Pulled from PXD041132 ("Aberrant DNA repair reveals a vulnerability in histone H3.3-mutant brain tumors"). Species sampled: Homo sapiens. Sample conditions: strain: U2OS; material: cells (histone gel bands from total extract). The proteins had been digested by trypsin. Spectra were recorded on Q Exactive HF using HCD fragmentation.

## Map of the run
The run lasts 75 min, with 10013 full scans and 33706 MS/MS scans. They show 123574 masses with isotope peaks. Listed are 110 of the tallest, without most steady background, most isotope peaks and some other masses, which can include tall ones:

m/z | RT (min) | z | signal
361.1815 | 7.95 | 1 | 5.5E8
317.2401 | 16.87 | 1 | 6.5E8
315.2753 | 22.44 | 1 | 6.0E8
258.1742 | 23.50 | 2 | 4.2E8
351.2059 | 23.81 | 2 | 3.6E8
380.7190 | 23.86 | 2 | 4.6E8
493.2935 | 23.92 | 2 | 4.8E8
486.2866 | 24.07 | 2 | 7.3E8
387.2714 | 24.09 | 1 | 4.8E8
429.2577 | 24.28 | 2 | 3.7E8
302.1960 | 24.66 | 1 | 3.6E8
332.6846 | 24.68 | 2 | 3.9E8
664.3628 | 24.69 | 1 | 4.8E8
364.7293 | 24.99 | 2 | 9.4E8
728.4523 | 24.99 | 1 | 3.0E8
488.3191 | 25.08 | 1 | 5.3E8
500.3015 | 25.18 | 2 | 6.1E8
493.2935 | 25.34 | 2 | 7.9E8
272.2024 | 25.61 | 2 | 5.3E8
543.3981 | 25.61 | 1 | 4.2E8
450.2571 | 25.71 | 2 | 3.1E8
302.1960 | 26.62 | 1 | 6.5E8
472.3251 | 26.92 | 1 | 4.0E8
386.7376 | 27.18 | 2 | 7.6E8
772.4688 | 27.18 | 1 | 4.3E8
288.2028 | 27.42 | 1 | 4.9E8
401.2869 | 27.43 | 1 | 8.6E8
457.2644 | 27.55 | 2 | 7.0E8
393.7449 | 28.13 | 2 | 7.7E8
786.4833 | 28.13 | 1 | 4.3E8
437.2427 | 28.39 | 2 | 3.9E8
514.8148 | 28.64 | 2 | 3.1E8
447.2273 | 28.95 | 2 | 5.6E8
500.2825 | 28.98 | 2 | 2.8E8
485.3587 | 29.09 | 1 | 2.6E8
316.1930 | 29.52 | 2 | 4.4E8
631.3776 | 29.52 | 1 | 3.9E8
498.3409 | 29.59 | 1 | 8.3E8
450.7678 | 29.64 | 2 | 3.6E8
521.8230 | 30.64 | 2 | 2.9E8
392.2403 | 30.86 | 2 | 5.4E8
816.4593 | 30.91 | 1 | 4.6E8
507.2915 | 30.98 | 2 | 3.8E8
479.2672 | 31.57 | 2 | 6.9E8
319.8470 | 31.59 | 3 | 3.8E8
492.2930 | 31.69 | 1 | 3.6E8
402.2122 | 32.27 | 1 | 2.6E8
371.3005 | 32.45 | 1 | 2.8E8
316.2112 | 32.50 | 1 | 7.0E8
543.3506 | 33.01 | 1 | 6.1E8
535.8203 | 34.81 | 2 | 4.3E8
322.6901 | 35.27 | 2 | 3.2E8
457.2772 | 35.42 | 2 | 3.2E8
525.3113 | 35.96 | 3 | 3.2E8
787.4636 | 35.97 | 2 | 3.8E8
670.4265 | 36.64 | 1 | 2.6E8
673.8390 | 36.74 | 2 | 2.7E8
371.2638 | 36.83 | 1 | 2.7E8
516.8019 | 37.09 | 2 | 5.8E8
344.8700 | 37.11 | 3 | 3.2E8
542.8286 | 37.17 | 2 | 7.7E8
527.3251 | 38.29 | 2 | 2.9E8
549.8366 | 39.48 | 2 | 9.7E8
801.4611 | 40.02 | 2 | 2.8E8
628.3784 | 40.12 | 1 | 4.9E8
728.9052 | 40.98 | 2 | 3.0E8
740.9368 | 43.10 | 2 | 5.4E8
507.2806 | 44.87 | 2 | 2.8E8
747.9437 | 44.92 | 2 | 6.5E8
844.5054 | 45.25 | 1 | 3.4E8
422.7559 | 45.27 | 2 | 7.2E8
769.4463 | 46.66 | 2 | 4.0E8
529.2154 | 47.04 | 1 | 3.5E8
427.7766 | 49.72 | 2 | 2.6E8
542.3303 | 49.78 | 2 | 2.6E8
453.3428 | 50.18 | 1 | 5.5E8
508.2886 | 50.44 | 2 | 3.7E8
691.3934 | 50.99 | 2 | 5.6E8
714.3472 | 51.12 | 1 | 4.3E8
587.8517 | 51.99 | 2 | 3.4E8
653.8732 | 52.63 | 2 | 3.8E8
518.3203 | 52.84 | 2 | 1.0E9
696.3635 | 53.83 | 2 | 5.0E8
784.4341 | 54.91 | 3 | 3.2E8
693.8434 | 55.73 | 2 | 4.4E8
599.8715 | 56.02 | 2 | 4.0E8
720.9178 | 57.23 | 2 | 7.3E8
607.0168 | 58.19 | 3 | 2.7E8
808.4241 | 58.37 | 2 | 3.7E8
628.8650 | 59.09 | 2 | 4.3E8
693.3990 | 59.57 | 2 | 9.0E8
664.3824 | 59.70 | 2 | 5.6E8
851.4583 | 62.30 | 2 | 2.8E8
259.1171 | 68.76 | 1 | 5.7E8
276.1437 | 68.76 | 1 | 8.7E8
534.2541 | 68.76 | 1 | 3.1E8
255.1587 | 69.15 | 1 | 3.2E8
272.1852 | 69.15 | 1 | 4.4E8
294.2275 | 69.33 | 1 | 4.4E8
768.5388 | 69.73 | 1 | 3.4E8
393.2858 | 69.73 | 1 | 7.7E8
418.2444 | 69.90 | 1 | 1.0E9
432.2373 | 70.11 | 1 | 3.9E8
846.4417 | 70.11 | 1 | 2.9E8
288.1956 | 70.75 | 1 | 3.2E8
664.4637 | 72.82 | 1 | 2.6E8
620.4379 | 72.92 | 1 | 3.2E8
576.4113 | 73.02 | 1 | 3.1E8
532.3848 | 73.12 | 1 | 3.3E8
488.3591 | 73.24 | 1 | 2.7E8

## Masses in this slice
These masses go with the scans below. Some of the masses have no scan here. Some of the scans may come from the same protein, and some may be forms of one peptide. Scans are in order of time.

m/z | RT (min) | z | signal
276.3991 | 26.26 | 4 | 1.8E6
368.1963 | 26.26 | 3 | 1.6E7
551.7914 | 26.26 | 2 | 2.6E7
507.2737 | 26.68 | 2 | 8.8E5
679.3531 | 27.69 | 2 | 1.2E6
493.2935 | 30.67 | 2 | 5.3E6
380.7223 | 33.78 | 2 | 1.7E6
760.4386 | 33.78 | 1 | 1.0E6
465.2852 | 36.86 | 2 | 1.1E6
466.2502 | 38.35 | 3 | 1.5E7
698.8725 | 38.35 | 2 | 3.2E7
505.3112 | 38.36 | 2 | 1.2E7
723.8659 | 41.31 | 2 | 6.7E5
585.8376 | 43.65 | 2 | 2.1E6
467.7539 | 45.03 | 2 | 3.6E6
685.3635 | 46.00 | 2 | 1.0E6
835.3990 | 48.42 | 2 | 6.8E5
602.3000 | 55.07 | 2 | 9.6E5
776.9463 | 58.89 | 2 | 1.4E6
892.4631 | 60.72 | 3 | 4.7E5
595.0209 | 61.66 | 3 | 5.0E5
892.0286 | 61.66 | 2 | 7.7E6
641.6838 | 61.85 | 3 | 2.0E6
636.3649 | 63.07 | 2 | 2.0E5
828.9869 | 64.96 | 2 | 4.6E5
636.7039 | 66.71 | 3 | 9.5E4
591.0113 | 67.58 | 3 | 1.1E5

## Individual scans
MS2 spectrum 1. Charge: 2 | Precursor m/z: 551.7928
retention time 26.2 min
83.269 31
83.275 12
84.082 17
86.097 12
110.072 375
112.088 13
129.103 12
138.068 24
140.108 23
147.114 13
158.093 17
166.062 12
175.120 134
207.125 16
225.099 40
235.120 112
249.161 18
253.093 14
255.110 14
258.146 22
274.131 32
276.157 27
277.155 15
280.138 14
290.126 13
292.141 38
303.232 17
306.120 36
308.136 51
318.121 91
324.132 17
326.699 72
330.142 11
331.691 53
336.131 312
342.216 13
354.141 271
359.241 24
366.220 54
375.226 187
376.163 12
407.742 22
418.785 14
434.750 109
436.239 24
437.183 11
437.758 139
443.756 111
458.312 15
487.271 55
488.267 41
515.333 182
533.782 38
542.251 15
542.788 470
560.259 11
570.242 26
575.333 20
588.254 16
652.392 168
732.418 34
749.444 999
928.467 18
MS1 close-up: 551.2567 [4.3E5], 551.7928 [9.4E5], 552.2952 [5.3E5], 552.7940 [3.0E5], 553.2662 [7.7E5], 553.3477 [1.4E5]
Ions assigned: 749.444 (y6) | 542.788 (precursor-H2O(2+)) | 110.072 (Imm-H) | 336.131 (b3-H2O) | 354.141 (b3) | 375.226 (y6(2+)) | 515.333 (y4) | 652.392 (y5) | 175.120 (y1) | 235.120 (int(HP)) | 443.756 (y7(2+)) | 326.699 (y5(2+)) | 487.271 (y8(2+)) | 225.099 (int(SH)) | 292.141 (int(PHG)) | 732.418 (y6-NH3) | 570.242 (b5-H2O) | 359.241 (y2) | 575.333 (int(PHGVK(+56.03))) | 928.467 (b8) | 158.093 (y1-NH3) | 207.125 (int(HP-CO)) | 588.254 (b5) | 458.312 (y3) | 342.216 (y2-NH3) | 112.088 (Imm-R-NH3) | 560.259 (a5)
Best candidate: ESHPHGVK(+56.03)R
Certainty: very likely, 90%
From: Small acidic protein (SMAP, O00193)

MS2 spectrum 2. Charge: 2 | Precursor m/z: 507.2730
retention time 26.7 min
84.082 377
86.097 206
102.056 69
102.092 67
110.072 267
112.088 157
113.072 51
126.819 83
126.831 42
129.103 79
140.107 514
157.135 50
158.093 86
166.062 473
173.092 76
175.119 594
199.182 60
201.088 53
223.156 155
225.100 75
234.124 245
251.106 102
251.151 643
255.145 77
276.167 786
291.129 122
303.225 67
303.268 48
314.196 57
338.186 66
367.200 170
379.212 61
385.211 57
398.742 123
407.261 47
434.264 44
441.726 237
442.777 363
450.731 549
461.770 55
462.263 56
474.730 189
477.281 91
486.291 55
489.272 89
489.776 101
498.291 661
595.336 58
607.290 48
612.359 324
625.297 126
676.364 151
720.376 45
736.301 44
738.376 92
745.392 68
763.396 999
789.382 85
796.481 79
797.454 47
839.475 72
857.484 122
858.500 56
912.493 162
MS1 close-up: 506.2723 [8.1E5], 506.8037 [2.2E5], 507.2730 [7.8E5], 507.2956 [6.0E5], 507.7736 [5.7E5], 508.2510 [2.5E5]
Ions assigned: 763.396 (y6) | 276.167 (y2) | 251.151 (b2) | 175.119 (y1) | 450.731 (y7(2+)) | 110.072 (Imm-H) | 441.726 (y7-H2O(2+)) | 86.097 (Imm-L/I) | 112.088 (Imm-R-NH3) | 223.156 (a2) | 676.364 (y5) | 738.376 (b6) | 158.093 (y1-NH3) | 225.100 (int(HS)) | 745.392 (y6-H2O) | 338.186 (b3) | 720.376 (b6-H2O)
Best candidate: IHSTK(+56.03)DTR
Certainty: very likely, 90%
From: Tubulin-specific chaperone C (TBCC, Q15814)

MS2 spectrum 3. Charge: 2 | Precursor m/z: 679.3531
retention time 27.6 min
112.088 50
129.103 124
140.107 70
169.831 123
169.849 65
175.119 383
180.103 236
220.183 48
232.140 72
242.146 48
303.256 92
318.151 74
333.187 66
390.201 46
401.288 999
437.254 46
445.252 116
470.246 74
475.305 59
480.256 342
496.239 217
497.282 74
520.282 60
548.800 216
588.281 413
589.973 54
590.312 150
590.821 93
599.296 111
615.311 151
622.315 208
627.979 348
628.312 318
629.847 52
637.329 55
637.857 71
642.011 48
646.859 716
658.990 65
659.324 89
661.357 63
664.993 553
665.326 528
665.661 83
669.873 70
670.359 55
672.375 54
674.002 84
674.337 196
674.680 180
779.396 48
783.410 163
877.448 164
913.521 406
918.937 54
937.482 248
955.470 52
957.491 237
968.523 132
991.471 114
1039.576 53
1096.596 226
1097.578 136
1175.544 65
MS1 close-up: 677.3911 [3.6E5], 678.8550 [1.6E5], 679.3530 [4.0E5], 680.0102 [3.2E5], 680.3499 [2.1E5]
Ions assigned: 646.859 (precursor-CH4SO(2+)) | 175.119 (y1) | 1096.596 (y10) | 548.800 (y10(2+)) | 622.315 (y11(2+)) | 783.410 (y6) | 590.312 (y11-CH4SO(2+)) | 968.523 (y8) | 599.296 (y5) | 318.151 (b3) | 470.246 (y4) | 232.140 (y2) | 333.187 (y3) | 520.282 (y9(2+)) | 1039.576 (y9) | 112.088 (Imm-R-NH3)
Best candidate: LM(+15.99)GAGKK(+56.03)EHTGR as its M+1 isotope
Certainty: toss-up, 40%
Other candidates: none of these (toss-up, 60%)
From: Small acidic protein (SMAP, O00193), if the peptide is right

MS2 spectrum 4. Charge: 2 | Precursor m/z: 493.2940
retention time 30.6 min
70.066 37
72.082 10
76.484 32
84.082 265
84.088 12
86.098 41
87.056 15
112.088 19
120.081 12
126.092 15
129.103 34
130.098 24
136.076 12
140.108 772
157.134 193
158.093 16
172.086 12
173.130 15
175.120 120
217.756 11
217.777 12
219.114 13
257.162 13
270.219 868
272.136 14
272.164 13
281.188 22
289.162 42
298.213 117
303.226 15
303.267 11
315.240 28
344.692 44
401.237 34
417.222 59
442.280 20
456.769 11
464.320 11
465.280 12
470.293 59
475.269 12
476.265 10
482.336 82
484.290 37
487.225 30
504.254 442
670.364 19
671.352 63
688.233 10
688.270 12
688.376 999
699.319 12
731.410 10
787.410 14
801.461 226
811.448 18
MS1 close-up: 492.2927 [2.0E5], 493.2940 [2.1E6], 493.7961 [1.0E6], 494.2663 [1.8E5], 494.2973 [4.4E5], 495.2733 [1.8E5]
Ions assigned: 688.376 (y5) | 270.219 (a2) | 504.254 (y4) | 801.461 (y6) | 157.134 (a1) | 175.120 (y1) | 298.213 (b2) | 482.336 (b3) | 671.352 (y5-NH3) | 417.222 (y3) | 344.692 (y5(2+)) | 289.162 (y2) | 86.098 (Imm-L/I) | 484.290 (precursor-H2O(2+)) | 401.237 (y6(2+)) | 487.225 (y4-NH3) | 281.188 (b2-NH3) | 670.364 (y5-H2O) | 112.088 (Imm-R-NH3) | 158.093 (y1-NH3) | 87.056 (Imm-N) | 272.136 (y2-NH3) | 464.320 (b3-H2O)
Best candidate: K(+56.03)IK(+56.03)SQNR
Certainty: very likely, 85%
Other candidates: none of these (long shot, 15%)
From: Pre-mRNA-splicing factor 38A (PRPF38A, Q8NAV1)

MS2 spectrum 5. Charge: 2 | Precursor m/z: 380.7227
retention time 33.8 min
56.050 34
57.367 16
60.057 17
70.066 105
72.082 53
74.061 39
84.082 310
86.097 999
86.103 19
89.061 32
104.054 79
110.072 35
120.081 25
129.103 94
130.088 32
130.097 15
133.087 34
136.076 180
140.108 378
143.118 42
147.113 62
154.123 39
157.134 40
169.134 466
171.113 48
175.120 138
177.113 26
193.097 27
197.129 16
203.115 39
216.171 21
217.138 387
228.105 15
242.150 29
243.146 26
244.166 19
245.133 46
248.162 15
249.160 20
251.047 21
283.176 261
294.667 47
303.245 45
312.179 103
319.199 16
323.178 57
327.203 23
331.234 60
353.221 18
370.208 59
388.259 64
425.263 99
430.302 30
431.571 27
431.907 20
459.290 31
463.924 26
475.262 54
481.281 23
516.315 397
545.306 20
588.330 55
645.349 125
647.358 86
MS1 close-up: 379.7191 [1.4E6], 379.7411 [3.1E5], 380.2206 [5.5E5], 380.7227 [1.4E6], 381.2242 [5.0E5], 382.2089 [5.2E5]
Ions assigned: 86.097 (Imm-L/I) | 516.315 (y5) | 217.138 (a2) | 84.082 (Imm-K-NH3) | 129.103 (y1-H2O) | 647.358 (y6) | 104.054 (Imm-M) | 388.259 (y3) | 147.113 (y1) | 331.234 (y2) | 370.208 (int(GAGK(+56.03))) | 245.133 (b2) | 130.088 (y1-NH3) | 459.290 (y4)
Best candidate: LMGAGK(+56.03)K
Certainty: very likely, 90%
From: Small acidic protein (SMAP, O00193)

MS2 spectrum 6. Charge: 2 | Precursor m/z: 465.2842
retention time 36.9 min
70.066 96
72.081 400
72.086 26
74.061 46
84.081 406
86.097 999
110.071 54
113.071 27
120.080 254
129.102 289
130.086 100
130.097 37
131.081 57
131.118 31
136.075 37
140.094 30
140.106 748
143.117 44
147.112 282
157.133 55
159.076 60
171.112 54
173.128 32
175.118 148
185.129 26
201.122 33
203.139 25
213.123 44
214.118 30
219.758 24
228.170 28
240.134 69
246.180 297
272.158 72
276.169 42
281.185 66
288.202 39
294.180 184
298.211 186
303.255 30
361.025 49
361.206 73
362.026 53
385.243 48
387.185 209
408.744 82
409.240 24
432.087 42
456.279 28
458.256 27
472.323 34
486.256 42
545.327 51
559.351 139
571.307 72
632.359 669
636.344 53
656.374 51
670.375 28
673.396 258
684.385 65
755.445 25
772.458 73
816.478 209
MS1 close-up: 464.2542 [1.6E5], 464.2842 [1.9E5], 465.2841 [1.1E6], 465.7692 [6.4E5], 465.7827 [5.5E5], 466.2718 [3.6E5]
Ions assigned: 86.097 (Imm-L/I) | 632.359 (y5) | 84.081 (Imm-K-NH3) | 72.081 (Imm-V) | 246.180 (y2) | 129.102 (y1-H2O) | 147.112 (y1) | 816.478 (y6) | 387.185 (int(SK(+56.03)D)) | 298.211 (b2) | 130.086 (y1-NH3) | 408.744 (y6(2+)) | 361.206 (y3) | 272.158 (int(K(+56.03)S)) | 571.307 (int(K(+56.03)SK(+56.03)D)) | 281.185 (b2-NH3) | 684.385 (b5) | 545.327 (y4) | 385.243 (b3) | 486.256 (int(SK(+56.03)DV)) | 456.279 (precursor-H2O(2+)) | 228.170 (y2-H2O)
Best candidate: LK(+56.03)SK(+56.03)DVK
Certainty: very likely, 90%
From: Sorting nexin-5 (SNX5, Q9Y5X3)

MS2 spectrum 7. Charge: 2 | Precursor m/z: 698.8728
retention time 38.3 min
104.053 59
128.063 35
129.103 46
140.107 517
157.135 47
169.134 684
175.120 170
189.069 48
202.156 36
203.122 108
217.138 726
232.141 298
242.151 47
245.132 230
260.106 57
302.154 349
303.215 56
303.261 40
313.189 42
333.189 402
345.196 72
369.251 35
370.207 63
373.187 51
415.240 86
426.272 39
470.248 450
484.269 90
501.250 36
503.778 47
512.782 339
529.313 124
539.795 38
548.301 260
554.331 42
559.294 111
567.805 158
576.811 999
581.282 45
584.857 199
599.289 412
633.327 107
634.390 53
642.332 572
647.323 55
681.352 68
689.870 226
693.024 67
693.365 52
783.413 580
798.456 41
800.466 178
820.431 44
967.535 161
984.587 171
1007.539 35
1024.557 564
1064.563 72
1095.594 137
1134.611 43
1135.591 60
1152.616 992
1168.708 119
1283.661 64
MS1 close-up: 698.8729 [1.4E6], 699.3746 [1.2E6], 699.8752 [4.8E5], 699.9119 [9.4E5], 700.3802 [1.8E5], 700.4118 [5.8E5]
Against scan 5, this peptide measures about 636.30 Da heavier. Shared peaks include that scan's b2. Shifted by that mass: scan 5's y1 to 783.413 (y6 here), y2 to 967.535 (y7 here), y3 to 1024.557 (y8 here), y4 to 1095.594 (y9 here), y5 to 1152.616 (y10 here).
Ions assigned: 576.811 (y10(2+)) | 1152.616 (y10) | 217.138 (a2) | 783.413 (y6) | 642.332 (y11(2+)) | 1024.557 (y8) | 470.248 (y4) | 599.289 (y5) | 333.189 (y3) | 302.154 (b3) | 512.782 (y8(2+)) | 232.141 (y2) | 548.301 (y9(2+)) | 245.132 (b2) | 689.870 (precursor-H2O(2+)) | 175.120 (y1) | 967.535 (y7) | 567.805 (y10-H2O(2+)) | 1095.594 (y9) | 633.327 (y11-H2O(2+)) | 484.269 (y7(2+)) | 1064.563 (b9) | 1283.661 (y11) | 370.207 (int(GAGK(+56.03))) | 1135.591 (y10-NH3) | 104.053 (Imm-M) | 260.106 (int(MGA)) | 189.069 (int(MG)) | 503.778 (y8-H2O(2+)) | 242.151 (int(GK(+56.03))) | 581.282 (y5-H2O) | 1134.611 (y10-H2O) | 313.189 (int(AGK(+56.03))) | 798.456 (b7) | 426.272 (int(GK(+56.03)K(+56.03))) | 369.251 (int(K(+56.03)K(+56.03))) | 1007.539 (y8-NH3)
Best candidate: LMGAGK(+56.03)K(+56.03)EHTGR
Certainty: very likely, 90%
From: Small acidic protein (SMAP, O00193)

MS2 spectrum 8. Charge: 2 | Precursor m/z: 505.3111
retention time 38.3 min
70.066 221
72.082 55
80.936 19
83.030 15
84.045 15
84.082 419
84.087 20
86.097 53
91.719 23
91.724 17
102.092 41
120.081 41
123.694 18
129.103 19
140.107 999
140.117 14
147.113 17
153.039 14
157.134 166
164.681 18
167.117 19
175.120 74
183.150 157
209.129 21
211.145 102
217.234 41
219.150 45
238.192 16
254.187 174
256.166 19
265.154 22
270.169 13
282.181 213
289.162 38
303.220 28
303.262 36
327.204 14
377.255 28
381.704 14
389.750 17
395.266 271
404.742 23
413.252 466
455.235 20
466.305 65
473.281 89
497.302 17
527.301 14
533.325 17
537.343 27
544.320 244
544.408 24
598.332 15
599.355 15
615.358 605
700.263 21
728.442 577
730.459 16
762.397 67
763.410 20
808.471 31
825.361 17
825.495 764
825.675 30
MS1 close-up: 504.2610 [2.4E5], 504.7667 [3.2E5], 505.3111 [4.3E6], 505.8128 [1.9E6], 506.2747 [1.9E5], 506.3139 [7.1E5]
Ions assigned: 825.495 (y7) | 615.358 (y5) | 728.442 (y6) | 413.252 (y7(2+)) | 395.266 (b3) | 544.320 (y4) | 70.066 (Imm-P) | 282.181 (b2) | 254.187 (a2) | 157.134 (a1) | 183.150 (int(PL-CO)) | 211.145 (int(PL)) | 473.281 (y3) | 175.120 (y1) | 466.305 (b4) | 86.097 (Imm-L/I) | 289.162 (y2) | 808.471 (y7-NH3) | 377.255 (b3-H2O) | 537.343 (b5) | 404.742 (y7-NH3(2+)) | 265.154 (b2-NH3) | 256.166 (int(AK(+56.03))) | 598.332 (y5-NH3) | 327.204 (int(AAK(+56.03)))
Best candidate: K(+56.03)PLAAK(+56.03)NR
Certainty: likely, 75%
Other candidates: (+56.03)-KPLAAK(+56.03)NR (long shot, 15%)
These differ only in where the modification sits.
From: Ras suppressor protein 1 (RSU1, Q15404)

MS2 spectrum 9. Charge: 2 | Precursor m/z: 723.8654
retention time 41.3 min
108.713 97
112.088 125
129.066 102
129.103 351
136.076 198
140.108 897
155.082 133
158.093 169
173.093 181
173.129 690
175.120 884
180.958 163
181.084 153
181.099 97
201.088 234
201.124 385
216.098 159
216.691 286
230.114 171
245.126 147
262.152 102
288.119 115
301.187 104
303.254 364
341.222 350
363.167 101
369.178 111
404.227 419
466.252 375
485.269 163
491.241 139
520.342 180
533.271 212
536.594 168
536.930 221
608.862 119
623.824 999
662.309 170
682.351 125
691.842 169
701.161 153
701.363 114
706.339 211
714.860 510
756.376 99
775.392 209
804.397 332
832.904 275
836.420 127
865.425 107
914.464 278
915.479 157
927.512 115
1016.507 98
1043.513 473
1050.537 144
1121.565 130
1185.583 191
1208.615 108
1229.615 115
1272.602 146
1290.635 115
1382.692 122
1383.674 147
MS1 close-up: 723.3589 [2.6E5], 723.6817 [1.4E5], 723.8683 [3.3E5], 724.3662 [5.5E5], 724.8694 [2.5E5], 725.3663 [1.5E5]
Ions assigned: 623.824 (y11(2+)) | 175.120 (y1) | 714.860 (precursor-H2O(2+)) | 1043.513 (b9) | 404.227 (y4) | 466.252 (y8(2+)) | 914.464 (b8) | 201.088 (b2) | 533.271 (y5) | 775.392 (y7) | 1185.583 (b11) | 173.093 (a2) | 230.114 (int(AAS)) | 662.309 (y6) | 158.093 (y1-NH3) | 245.126 (y2-NH3) | 1272.602 (b12) | 112.088 (Imm-R-NH3) | 288.119 (b3) | 1229.615 (y11-NH3) | 369.178 (b4-H2O) | 262.152 (y2)
Best candidate: AESVERLEEAASR
Certainty: near certain, 99%
From: Tubulin-specific chaperone C (TBCC, Q15814)

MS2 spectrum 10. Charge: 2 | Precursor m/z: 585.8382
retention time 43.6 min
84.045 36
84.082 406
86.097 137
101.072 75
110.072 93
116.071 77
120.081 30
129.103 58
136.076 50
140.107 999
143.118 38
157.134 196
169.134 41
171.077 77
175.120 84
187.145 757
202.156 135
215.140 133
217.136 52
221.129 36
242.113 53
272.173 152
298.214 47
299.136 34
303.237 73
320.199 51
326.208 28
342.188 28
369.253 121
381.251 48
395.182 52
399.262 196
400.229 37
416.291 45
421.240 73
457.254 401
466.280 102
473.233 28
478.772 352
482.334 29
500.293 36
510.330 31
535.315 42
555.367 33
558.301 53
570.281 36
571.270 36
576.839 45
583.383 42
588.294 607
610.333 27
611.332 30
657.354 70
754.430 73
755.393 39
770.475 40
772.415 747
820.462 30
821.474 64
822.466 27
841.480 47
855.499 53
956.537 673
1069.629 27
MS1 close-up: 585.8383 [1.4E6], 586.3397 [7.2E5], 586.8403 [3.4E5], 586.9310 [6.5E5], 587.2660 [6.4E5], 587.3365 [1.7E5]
Ions assigned: 187.145 (a2) | 772.415 (y6) | 956.537 (y7) | 588.294 (y5) | 457.254 (y4) | 478.772 (y7(2+)) | 399.262 (b3) | 272.173 (y2) | 86.097 (Imm-L/I) | 215.140 (b2) | 369.253 (int(K(+56.03)K(+56.03))) | 116.071 (y1) | 101.072 (Imm-Q) | 381.251 (b3-H2O) | 298.214 (int(LK(+56.03))) | 576.839 (precursor-H2O(2+)) | 535.315 (y8(2+)) | 583.383 (b4) | 755.393 (y6-NH3) | 400.229 (y3) | 571.270 (y5-NH3) | 500.293 (int(K(+56.03)K(+56.03)M)) | 84.045 (Imm-Q-NH3) | 482.334 (int(LK(+56.03)K(+56.03))) | 473.233 (int(MGQR)) | 342.188 (int(GQR)) | 1069.629 (y8)
Best candidate: TLK(+56.03)K(+56.03)MGQRP
Certainty: very likely, 90%
From: Eukaryotic translation initiation factor 3 subunit L (EIF3L, Q9Y262)

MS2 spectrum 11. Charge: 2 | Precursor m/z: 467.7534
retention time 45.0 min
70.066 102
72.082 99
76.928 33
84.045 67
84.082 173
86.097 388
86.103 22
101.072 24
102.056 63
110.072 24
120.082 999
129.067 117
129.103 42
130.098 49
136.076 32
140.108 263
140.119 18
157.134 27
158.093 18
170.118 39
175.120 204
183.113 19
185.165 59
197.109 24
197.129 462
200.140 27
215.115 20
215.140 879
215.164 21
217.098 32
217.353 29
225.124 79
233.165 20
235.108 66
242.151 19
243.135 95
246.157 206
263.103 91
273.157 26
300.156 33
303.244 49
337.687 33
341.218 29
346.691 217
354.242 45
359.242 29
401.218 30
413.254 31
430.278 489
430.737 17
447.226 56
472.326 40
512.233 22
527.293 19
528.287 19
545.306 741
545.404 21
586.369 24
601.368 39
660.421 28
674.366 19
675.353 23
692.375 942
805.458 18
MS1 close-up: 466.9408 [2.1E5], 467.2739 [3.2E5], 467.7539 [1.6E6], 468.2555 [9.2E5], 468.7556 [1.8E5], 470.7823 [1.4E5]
Ions assigned: 120.082 (Imm-F) | 692.375 (y5) | 215.140 (a2) | 545.306 (y4) | 430.278 (y3) | 86.097 (Imm-L/I) | 346.691 (y5(2+)) | 246.157 (y2) | 175.120 (y1) | 243.135 (b2) | 263.103 (int(FD)) | 225.124 (b2-H2O) | 84.045 (Imm-E-H2O) | 235.108 (int(FD-CO)) | 102.056 (a1) | 447.226 (int(FDK(+56.03))) | 300.156 (int(DK(+56.03))) | 337.687 (y5-H2O(2+)) | 413.254 (y3-NH3) | 273.157 (y4(2+)) | 675.353 (y5-NH3) | 527.293 (y4-H2O) | 674.366 (y5-H2O) | 158.093 (y1-NH3) | 805.458 (y6)
Best candidate: EIFDK(+56.03)AR
Certainty: very likely, 90%
From: Transitional endoplasmic reticulum ATPase (VCP, P55072)

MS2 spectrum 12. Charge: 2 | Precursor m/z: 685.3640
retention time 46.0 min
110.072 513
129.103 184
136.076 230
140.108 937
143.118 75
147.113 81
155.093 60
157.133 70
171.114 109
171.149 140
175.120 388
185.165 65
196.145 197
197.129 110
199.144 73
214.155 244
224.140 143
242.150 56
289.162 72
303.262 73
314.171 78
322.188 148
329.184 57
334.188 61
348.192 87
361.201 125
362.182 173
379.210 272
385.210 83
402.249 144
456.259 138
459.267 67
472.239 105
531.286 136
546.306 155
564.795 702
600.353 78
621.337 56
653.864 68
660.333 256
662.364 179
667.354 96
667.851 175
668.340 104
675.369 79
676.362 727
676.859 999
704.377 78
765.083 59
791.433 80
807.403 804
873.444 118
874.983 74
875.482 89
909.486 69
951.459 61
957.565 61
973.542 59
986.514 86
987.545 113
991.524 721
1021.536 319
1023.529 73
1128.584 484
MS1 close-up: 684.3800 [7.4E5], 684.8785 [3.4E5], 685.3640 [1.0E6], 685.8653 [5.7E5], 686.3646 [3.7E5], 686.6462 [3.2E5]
Ions assigned: 676.859 (precursor-NH3(2+)) | 807.403 (y6) | 676.362 (precursor-H2O(2+)) | 991.524 (y7) | 564.795 (y8(2+)) | 110.072 (Imm-H) | 1128.584 (y8) | 175.120 (y1) | 379.210 (b3) | 660.333 (y5) | 214.155 (a2) | 362.182 (b3-NH3) | 546.306 (b4-NH3) | 322.188 (int(HK(+56.03))) | 402.249 (y3) | 224.140 (b2-H2O) | 531.286 (y4) | 361.201 (b3-H2O) | 289.162 (y2) | 951.459 (b7-NH3) | 242.150 (b2) | 621.337 (y9(2+))
Best candidate: QIHK(+56.03)FEELNR
Certainty: very likely, 90%
From: Eukaryotic translation initiation factor 3 subunit L (EIF3L, Q9Y262)

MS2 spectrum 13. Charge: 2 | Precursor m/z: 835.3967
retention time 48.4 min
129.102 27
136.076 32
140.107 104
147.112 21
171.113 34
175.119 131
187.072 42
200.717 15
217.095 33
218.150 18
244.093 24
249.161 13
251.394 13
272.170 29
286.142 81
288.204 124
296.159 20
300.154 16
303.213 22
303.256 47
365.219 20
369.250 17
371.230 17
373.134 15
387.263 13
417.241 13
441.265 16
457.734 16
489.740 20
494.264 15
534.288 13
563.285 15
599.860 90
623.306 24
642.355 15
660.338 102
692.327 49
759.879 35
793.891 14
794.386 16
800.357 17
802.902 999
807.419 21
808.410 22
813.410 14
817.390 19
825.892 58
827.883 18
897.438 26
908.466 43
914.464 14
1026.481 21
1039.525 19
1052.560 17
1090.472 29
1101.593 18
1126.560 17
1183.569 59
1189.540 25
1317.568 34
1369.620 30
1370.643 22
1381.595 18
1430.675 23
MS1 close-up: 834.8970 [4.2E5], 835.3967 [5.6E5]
Ions assigned: 1183.569 (y10) | 825.892 (precursor-H2O(2+)) | 908.466 (y7) | 171.113 (b2) | 1369.620 (y12) | 129.102 (y1-H2O) | 623.306 (y5) | 147.112 (y1) | 807.419 (y6) | 365.219 (y3) | 1039.525 (y8) | 218.150 (y2) | 1126.560 (y9) | 300.154 (b3) | 494.264 (y4)
Best candidate: LGEGEGSMTK(+56.03)EEFAK as its M+1 isotope
Certainty: toss-up, 40%
Other candidates: none of these (toss-up, 60%)
From: Sorting nexin-5 (SNX5, Q9Y5X3), if the peptide is right

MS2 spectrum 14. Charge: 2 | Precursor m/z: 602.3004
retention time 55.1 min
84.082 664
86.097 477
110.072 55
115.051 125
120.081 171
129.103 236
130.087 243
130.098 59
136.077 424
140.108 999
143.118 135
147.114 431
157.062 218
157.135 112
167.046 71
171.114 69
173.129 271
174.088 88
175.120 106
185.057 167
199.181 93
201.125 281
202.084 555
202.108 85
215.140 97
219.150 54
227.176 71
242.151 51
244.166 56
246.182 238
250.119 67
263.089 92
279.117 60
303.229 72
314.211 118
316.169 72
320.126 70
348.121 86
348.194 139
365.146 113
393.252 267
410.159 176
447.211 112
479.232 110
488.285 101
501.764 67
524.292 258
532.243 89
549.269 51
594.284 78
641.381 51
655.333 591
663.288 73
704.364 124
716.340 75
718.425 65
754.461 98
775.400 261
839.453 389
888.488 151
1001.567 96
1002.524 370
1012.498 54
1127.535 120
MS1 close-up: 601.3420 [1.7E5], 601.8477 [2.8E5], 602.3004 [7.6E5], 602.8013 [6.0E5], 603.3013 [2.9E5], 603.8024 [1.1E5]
Ions assigned: 84.082 (Imm-K-NH3) | 655.333 (y5) | 202.084 (b2) | 147.114 (y1) | 136.077 (Imm-Y) | 839.453 (y6) | 1002.524 (y7) | 393.252 (y3) | 524.292 (y4) | 130.087 (y1-NH3) | 246.182 (y2) | 129.103 (y1-H2O) | 410.159 (int(MMF)) | 120.081 (Imm-F) | 185.057 (b2-NH3) | 348.194 (int(YK(+56.03))) | 365.146 (b3) | 447.211 (int(K(+56.03)MM)) | 479.232 (int(YK(+56.03)M)) | 263.089 (int(MM)) | 532.243 (b4-NH3) | 174.088 (a2) | 348.121 (b3-NH3) | 594.284 (int(K(+56.03)MMF)) | 663.288 (b5-NH3) | 316.169 (int(K(+56.03)M)) | 501.764 (y7(2+)) | 279.117 (int(MF)) | 549.269 (b4)
Best candidate: SNYK(+56.03)MMFVK
Certainty: very likely, 90%
From: Small acidic protein (SMAP, O00193)

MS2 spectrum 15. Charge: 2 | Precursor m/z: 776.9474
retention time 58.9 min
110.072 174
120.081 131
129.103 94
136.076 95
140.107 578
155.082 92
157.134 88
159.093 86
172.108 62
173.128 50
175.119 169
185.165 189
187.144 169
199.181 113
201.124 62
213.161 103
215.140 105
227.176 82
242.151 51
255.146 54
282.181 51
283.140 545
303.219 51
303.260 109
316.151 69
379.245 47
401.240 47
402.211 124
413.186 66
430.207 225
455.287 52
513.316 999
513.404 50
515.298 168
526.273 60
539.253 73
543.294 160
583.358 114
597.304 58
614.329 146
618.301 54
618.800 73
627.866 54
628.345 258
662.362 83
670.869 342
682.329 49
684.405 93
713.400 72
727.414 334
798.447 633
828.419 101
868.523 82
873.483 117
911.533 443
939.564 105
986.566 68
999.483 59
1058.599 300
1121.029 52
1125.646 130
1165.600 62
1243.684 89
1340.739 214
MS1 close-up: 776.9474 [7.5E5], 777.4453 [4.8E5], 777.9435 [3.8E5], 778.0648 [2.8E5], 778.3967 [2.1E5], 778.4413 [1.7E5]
Ions assigned: 513.316 (y4) | 798.447 (y7) | 283.140 (int(PGQ)) | 911.533 (y8) | 670.869 (y12(2+)) | 727.414 (y6) | 1058.599 (y9) | 628.345 (y5) | 430.207 (int(PGQF)) | 1340.739 (y12) | 185.165 (a2) | 175.119 (y1) | 543.294 (int(PGQFL)) | 614.329 (int(PGQFLA)) | 120.081 (Imm-F) | 213.161 (b2) | 155.082 (int(PG)) | 1243.684 (y11) | 662.362 (y12-NH3(2+)) | 282.181 (int(PK(+56.03))) | 242.151 (int(K(+56.03)G))
Best candidate: IVPGQFLAVDPK(+56.03)GR
Certainty: very likely, 90%
From: Splicing factor 3B subunit 3 (SF3B3, Q15393)

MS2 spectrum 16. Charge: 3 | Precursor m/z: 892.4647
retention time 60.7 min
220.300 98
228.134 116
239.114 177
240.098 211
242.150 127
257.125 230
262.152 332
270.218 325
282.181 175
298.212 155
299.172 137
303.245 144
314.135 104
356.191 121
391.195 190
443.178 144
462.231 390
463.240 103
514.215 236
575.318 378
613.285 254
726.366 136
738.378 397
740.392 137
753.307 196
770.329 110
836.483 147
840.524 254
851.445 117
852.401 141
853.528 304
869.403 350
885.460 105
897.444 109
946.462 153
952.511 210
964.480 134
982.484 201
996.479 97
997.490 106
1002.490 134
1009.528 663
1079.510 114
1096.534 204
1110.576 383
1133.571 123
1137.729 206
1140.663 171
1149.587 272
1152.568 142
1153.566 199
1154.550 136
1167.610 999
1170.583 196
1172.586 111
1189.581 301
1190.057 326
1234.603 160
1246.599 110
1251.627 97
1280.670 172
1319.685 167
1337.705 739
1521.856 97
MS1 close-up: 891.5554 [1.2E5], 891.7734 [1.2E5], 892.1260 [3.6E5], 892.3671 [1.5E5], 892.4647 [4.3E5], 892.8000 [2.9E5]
Ions assigned: 1167.610 (y11) | 1337.705 (y13) | 1009.528 (y9) | 738.378 (y6) | 462.231 (y4) | 1110.576 (y10) | 575.318 (y5) | 869.403 (b8) | 262.152 (y2) | 1149.587 (y11-H2O) | 613.285 (int(PDTEAV)) | 514.215 (int(PDTEA)) | 257.125 (b2) | 240.098 (b2-NH3) | 952.511 (y8) | 1096.534 (b10) | 982.484 (b9) | 1153.566 (b11) | 753.307 (b7-NH3) | 391.195 (y3) | 239.114 (b2-H2O) | 1280.670 (y12) | 1319.685 (b12-H2O) | 443.178 (int(PDTE)) | 1152.568 (y22-NH3(2+)) | 299.172 (int(GK(+56.03)G)) | 964.480 (b9-H2O) | 242.150 (int(GK(+56.03))) | 1133.571 (b22-H2O(2+)) | 356.191 (int(NGK(+56.03))) | 851.445 (y7) | 228.134 (int(LN)) | 1079.510 (b10-NH3) | 770.329 (b7) | 314.135 (int(PDT)) | 1521.856 (y14)
Best candidate: QQPDTEAVLNGK(+56.03)GLGTGTLYIAESR as its M+1 isotope
Certainty: very likely, 90%
From: Methylosome subunit pICln (CLNS1A, P54105)

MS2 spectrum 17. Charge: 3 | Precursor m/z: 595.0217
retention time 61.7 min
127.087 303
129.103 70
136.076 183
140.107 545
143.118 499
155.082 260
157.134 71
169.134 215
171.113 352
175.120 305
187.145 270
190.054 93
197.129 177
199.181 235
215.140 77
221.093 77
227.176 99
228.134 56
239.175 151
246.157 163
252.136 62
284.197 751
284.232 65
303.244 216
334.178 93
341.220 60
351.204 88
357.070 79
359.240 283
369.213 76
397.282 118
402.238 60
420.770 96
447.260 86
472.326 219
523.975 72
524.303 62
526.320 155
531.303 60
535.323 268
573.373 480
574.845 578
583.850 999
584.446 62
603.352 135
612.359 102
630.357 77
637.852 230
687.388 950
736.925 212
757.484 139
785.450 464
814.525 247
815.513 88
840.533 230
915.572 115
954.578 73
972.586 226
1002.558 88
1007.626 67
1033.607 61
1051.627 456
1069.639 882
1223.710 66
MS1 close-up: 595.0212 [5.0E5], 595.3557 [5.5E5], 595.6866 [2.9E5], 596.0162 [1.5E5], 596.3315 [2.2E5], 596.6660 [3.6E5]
Ions assigned: 583.850 (y11(2+)) | 1069.639 (y10) | 284.197 (b3) | 574.845 (y11-H2O(2+)) | 143.118 (a2) | 573.373 (y5) | 1051.627 (y10-H2O) | 171.113 (b2) | 175.120 (y1) | 127.087 (int(GP-CO)) | 359.240 (y3) | 187.145 (int(TL-CO)) | 535.323 (y10(2+)) | 155.082 (int(GP)) | 199.181 (int(IL-CO)) | 972.586 (y9) | 472.326 (y4) | 136.076 (Imm-Y) | 197.129 (int(TL-H2O)) | 246.157 (y2) | 526.320 (y10-H2O(2+)) | 603.352 (y12-H2O(2+)) | 397.282 (b4) | 915.572 (y8) | 612.359 (y12(2+)) | 227.176 (int(IL)) | 334.178 (int(LYG)) | 447.260 (int(LLYG)) | 215.140 (int(TL)) | 221.093 (int(YG)) | 954.578 (y9-H2O) | 1223.710 (y12) | 252.136 (int(GPP))
Best candidate: GILLYGPPGTGK(+56.03)TLIAR
Certainty: very likely, 90%
From: Transitional endoplasmic reticulum ATPase (VCP, P55072)

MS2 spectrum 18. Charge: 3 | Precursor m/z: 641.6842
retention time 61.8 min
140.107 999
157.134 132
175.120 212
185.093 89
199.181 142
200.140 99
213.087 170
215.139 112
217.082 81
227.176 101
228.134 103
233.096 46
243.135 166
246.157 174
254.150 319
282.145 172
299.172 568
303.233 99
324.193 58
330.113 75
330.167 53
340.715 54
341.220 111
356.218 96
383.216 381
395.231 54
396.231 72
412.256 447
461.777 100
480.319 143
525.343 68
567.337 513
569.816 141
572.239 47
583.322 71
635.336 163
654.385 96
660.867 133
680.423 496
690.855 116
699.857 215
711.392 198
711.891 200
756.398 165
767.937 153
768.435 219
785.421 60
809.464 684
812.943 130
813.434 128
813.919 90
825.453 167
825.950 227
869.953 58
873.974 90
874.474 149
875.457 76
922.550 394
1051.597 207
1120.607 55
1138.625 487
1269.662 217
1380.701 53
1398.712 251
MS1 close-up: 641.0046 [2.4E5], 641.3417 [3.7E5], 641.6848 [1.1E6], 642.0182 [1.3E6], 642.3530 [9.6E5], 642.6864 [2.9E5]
Ions assigned: 809.464 (y6) | 299.172 (b2) | 567.337 (y4) | 680.423 (y5) | 1138.625 (y9) | 412.256 (b3) | 922.550 (y7) | 383.216 (y3) | 1398.712 (y11) | 1269.662 (y10) | 699.857 (y11(2+)) | 175.120 (y1) | 1051.597 (y8) | 246.157 (y2) | 282.145 (b2-NH3) | 243.135 (int(IE)) | 756.398 (y12(2+)) | 635.336 (y10(2+)) | 199.181 (int(LI-CO)) | 569.816 (y9(2+)) | 157.134 (a1) | 812.943 (y13(2+)) | 690.855 (y11-H2O(2+)) | 215.139 (int(IE-CO)) | 341.220 (int(NLI)) | 228.134 (int(NL)) | 227.176 (int(LI)) | 461.777 (y7(2+)) | 200.140 (int(NL-CO)) | 654.385 (b5) | 356.218 (int(LIE)) | 217.082 (int(SE)) | 396.231 (y6-H2O(2+)) | 525.343 (b4) | 785.421 (b6) | 1120.607 (y9-H2O) | 395.231 (b3-NH3) | 340.715 (y5(2+)) | 330.167 (int(SEL)) | 1380.701 (y11-H2O)
Best candidate: K(+56.03)NLIEMSELEIK(+56.03)HAR
Certainty: very likely, 85%
Other candidates: (+56.03)-KNLIEMSELEIK(+56.03)HAR (long shot, 5%)
These differ only in where the modification sits.
From: Sorting nexin-5 (SNX5, Q9Y5X3)

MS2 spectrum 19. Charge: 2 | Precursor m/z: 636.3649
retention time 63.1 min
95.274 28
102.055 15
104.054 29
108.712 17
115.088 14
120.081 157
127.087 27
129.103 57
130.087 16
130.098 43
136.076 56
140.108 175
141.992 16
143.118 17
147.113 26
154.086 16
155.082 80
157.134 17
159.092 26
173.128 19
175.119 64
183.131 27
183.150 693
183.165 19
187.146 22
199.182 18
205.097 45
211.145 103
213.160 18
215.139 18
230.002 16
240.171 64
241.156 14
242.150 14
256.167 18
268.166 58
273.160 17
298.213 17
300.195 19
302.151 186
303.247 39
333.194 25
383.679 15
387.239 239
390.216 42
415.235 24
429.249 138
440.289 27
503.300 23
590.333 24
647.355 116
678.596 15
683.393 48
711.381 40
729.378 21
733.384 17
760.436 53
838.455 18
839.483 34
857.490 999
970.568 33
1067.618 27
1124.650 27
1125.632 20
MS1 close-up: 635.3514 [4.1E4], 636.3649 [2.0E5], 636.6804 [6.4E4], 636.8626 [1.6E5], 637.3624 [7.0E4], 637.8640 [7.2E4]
Ions assigned: 857.490 (y8) | 183.150 (int(PI-CO)) | 387.239 (a4) | 302.151 (b3) | 120.081 (Imm-F) | 429.249 (y8(2+)) | 647.355 (y6) | 211.145 (int(PI)) | 155.082 (int(GP)) | 268.166 (int(GPI)) | 129.103 (y1-H2O) | 760.436 (y7) | 205.097 (b2) | 390.216 (y3) | 839.483 (y8-H2O) | 970.568 (y9) | 127.087 (int(GP-CO)) | 1067.618 (y10) | 1124.650 (y11) | 147.113 (y1) | 159.092 (Imm-W) | 333.194 (y2) | 590.333 (y5) | 415.235 (b4) | 503.300 (y4) | 130.087 (y1-NH3)
Best candidate: FGPIPLGSLGWK
Certainty: very likely, 90%
From: NADH dehydrogenase [ubiquinone] 1 alpha subcomplex subunit 9, mitochondrial (NDUFA9, Q16795)

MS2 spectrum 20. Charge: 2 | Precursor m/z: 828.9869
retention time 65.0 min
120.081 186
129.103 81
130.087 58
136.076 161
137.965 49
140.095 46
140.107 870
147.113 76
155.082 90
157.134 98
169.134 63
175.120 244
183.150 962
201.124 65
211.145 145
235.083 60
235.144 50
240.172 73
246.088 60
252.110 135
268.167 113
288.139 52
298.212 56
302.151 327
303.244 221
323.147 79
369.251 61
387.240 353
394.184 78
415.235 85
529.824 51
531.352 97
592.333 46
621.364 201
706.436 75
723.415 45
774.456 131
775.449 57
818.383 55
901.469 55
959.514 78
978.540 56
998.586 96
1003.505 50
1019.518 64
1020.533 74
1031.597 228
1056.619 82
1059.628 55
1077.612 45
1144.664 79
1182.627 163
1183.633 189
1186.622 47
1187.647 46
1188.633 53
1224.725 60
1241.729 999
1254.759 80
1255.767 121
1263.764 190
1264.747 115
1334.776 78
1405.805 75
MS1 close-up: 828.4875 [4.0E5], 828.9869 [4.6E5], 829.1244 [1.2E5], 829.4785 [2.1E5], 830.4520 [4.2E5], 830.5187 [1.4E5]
Ions assigned: 1241.729 (y11) | 387.240 (a4) | 302.151 (b3) | 1031.597 (y9) | 621.364 (y11(2+)) | 120.081 (Imm-F) | 774.456 (y6) | 268.167 (int(GPI)) | 531.352 (y4) | 415.235 (b4) | 129.103 (y1-H2O) | 147.113 (y1) | 130.087 (y1-NH3)
Best candidate: FGPIPLGSLGWK(+56.03)TVK as its M+1 isotope
Certainty: very likely, 90%
From: NADH dehydrogenase [ubiquinone] 1 alpha subcomplex subunit 9, mitochondrial (NDUFA9, Q16795)

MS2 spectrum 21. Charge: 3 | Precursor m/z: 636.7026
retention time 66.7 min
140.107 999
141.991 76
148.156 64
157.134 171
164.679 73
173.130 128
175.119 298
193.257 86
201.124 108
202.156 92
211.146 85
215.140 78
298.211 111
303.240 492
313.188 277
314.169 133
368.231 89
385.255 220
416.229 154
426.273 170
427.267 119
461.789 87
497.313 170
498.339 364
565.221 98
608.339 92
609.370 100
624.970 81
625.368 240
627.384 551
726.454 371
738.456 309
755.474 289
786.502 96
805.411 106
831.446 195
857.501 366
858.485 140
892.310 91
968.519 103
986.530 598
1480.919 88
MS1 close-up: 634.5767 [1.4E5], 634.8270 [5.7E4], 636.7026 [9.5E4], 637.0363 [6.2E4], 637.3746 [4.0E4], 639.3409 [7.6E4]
Ions assigned: 986.530 (y8) | 627.384 (y5) | 726.454 (y6) | 857.501 (y7) | 498.339 (y4) | 738.456 (b6) | 175.119 (y1) | 313.188 (b2) | 625.368 (b5) | 385.255 (y3) | 157.134 (a1) | 497.313 (b4) | 426.273 (b3) | 858.485 (b14-H2O(2+)) | 298.211 (int(IK(+56.03))) | 968.519 (y8-H2O) | 609.370 (y5-H2O) | 608.339 (b5-NH3) | 368.231 (y3-NH3) | 461.789 (b7(2+)) | 211.146 (int(LP))
Best candidate: K(+56.03)QLAQIK(+56.03)EMVELPLR
Certainty: likely, 75%
Other candidates: (+56.03)-KQLAQIK(+56.03)EMVELPLR (long shot, 10%)
These differ only in where the modification sits.
From: Transitional endoplasmic reticulum ATPase (VCP, P55072)

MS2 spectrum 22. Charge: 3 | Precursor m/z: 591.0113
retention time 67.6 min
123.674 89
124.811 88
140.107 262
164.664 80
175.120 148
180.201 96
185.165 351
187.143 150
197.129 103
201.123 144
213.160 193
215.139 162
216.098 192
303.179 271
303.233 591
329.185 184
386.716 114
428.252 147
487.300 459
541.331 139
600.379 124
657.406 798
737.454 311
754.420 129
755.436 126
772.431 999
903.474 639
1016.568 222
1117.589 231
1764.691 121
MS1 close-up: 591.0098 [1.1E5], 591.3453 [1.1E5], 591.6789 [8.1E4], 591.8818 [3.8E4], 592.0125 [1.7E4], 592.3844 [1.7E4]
Ions assigned: 772.431 (y6) | 657.406 (y5) | 903.474 (y7) | 487.300 (y3) | 185.165 (a2) | 737.454 (b7-H2O) | 303.179 (y2) | 1016.568 (y8) | 213.160 (b2) | 216.098 (int(SQ)) | 329.185 (int(SQL)) | 215.139 (int(LT)) | 187.143 (int(LT-CO)) | 175.120 (y1) | 428.252 (b4) | 541.331 (b5) | 754.420 (y6-H2O) | 600.379 (y4) | 386.716 (y6(2+)) | 197.129 (int(LT-H2O))
Best candidate: IVSQLLTLMDGLK(+56.03)QR
Certainty: very likely, 90%
From: Transitional endoplasmic reticulum ATPase (VCP, P55072)

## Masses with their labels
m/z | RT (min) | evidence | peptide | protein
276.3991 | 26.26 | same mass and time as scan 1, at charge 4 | ESHPHGVK(+56.03)R | SMAP
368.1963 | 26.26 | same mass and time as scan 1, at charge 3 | ESHPHGVK(+56.03)R | SMAP
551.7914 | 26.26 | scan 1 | ESHPHGVK(+56.03)R | SMAP
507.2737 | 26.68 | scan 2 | IHSTK(+56.03)DTR | TBCC
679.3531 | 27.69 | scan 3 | LM(+15.99)GAGKK(+56.03)EHTGR as its M+1 isotope (only a guess) | SMAP, if the peptide is right
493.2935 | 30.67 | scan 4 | K(+56.03)IK(+56.03)SQNR | PRPF38A
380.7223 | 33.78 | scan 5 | LMGAGK(+56.03)K | SMAP
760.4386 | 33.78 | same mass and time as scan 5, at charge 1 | LMGAGK(+56.03)K | SMAP
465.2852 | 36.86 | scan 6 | LK(+56.03)SK(+56.03)DVK | SNX5
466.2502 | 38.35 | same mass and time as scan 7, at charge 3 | LMGAGK(+56.03)K(+56.03)EHTGR | SMAP
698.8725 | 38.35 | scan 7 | LMGAGK(+56.03)K(+56.03)EHTGR | SMAP
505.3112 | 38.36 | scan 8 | K(+56.03)PLAAK(+56.03)NR (site uncertain) | RSU1
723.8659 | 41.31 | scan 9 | AESVERLEEAASR | TBCC
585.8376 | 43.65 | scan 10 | TLK(+56.03)K(+56.03)MGQRP | EIF3L
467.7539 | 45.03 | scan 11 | EIFDK(+56.03)AR | VCP
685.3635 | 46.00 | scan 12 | QIHK(+56.03)FEELNR | EIF3L
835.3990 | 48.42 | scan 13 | LGEGEGSMTK(+56.03)EEFAK as its M+1 isotope (only a guess) | SNX5, if the peptide is right
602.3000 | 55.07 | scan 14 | SNYK(+56.03)MMFVK | SMAP
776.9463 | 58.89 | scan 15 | IVPGQFLAVDPK(+56.03)GR | SF3B3
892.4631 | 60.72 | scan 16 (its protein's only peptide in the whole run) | QQPDTEAVLNGK(+56.03)GLGTGTLYIAESR as its M+1 isotope | CLNS1A (rests on one peptide)
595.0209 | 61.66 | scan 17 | GILLYGPPGTGK(+56.03)TLIAR | VCP
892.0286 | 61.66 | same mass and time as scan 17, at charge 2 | GILLYGPPGTGK(+56.03)TLIAR | VCP
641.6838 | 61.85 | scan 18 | K(+56.03)NLIEMSELEIK(+56.03)HAR (site uncertain) | SNX5
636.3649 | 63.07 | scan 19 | FGPIPLGSLGWK | NDUFA9
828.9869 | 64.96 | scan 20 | FGPIPLGSLGWK(+56.03)TVK as its M+1 isotope | NDUFA9
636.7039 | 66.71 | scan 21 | K(+56.03)QLAQIK(+56.03)EMVELPLR (site uncertain) | VCP
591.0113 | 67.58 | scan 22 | IVSQLLTLMDGLK(+56.03)QR | VCP

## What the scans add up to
- Scans 1, 5, 7 and 14: 4 peptides of Small acidic protein (SMAP, O00193). These scans cover residues 6-14, 44-55 and 171-179 of its 183 residues. Scan 3 may belong here too.
- Scans 2 and 9: 2 peptides of Tubulin-specific chaperone C (TBCC, Q15814). These scans cover residues 78-90 and 263-270 of its 346 residues.
- Scans 6 and 18: 2 peptides of Sorting nexin-5 (SNX5, Q9Y5X3). These scans cover residues 331-337 and 374-388 of its 404 residues. Scan 13 may belong here too.
- Scans 10 and 12: 2 peptides of Eukaryotic translation initiation factor 3 subunit L (EIF3L, Q9Y262). These scans cover residues 546-564 of its 564 residues.
- Scans 11, 17, 21 and 22: 4 peptides of Transitional endoplasmic reticulum ATPase (VCP, P55072). These scans cover residues 211-225, 240-256, 324-338 and 561-567 of its 806 residues.
- Scans 19 and 20: 2 peptides of NADH dehydrogenase [ubiquinone] 1 alpha subcomplex subunit 9, mitochondrial (NDUFA9, Q16795). These scans cover residues 223-237 of its 377 residues.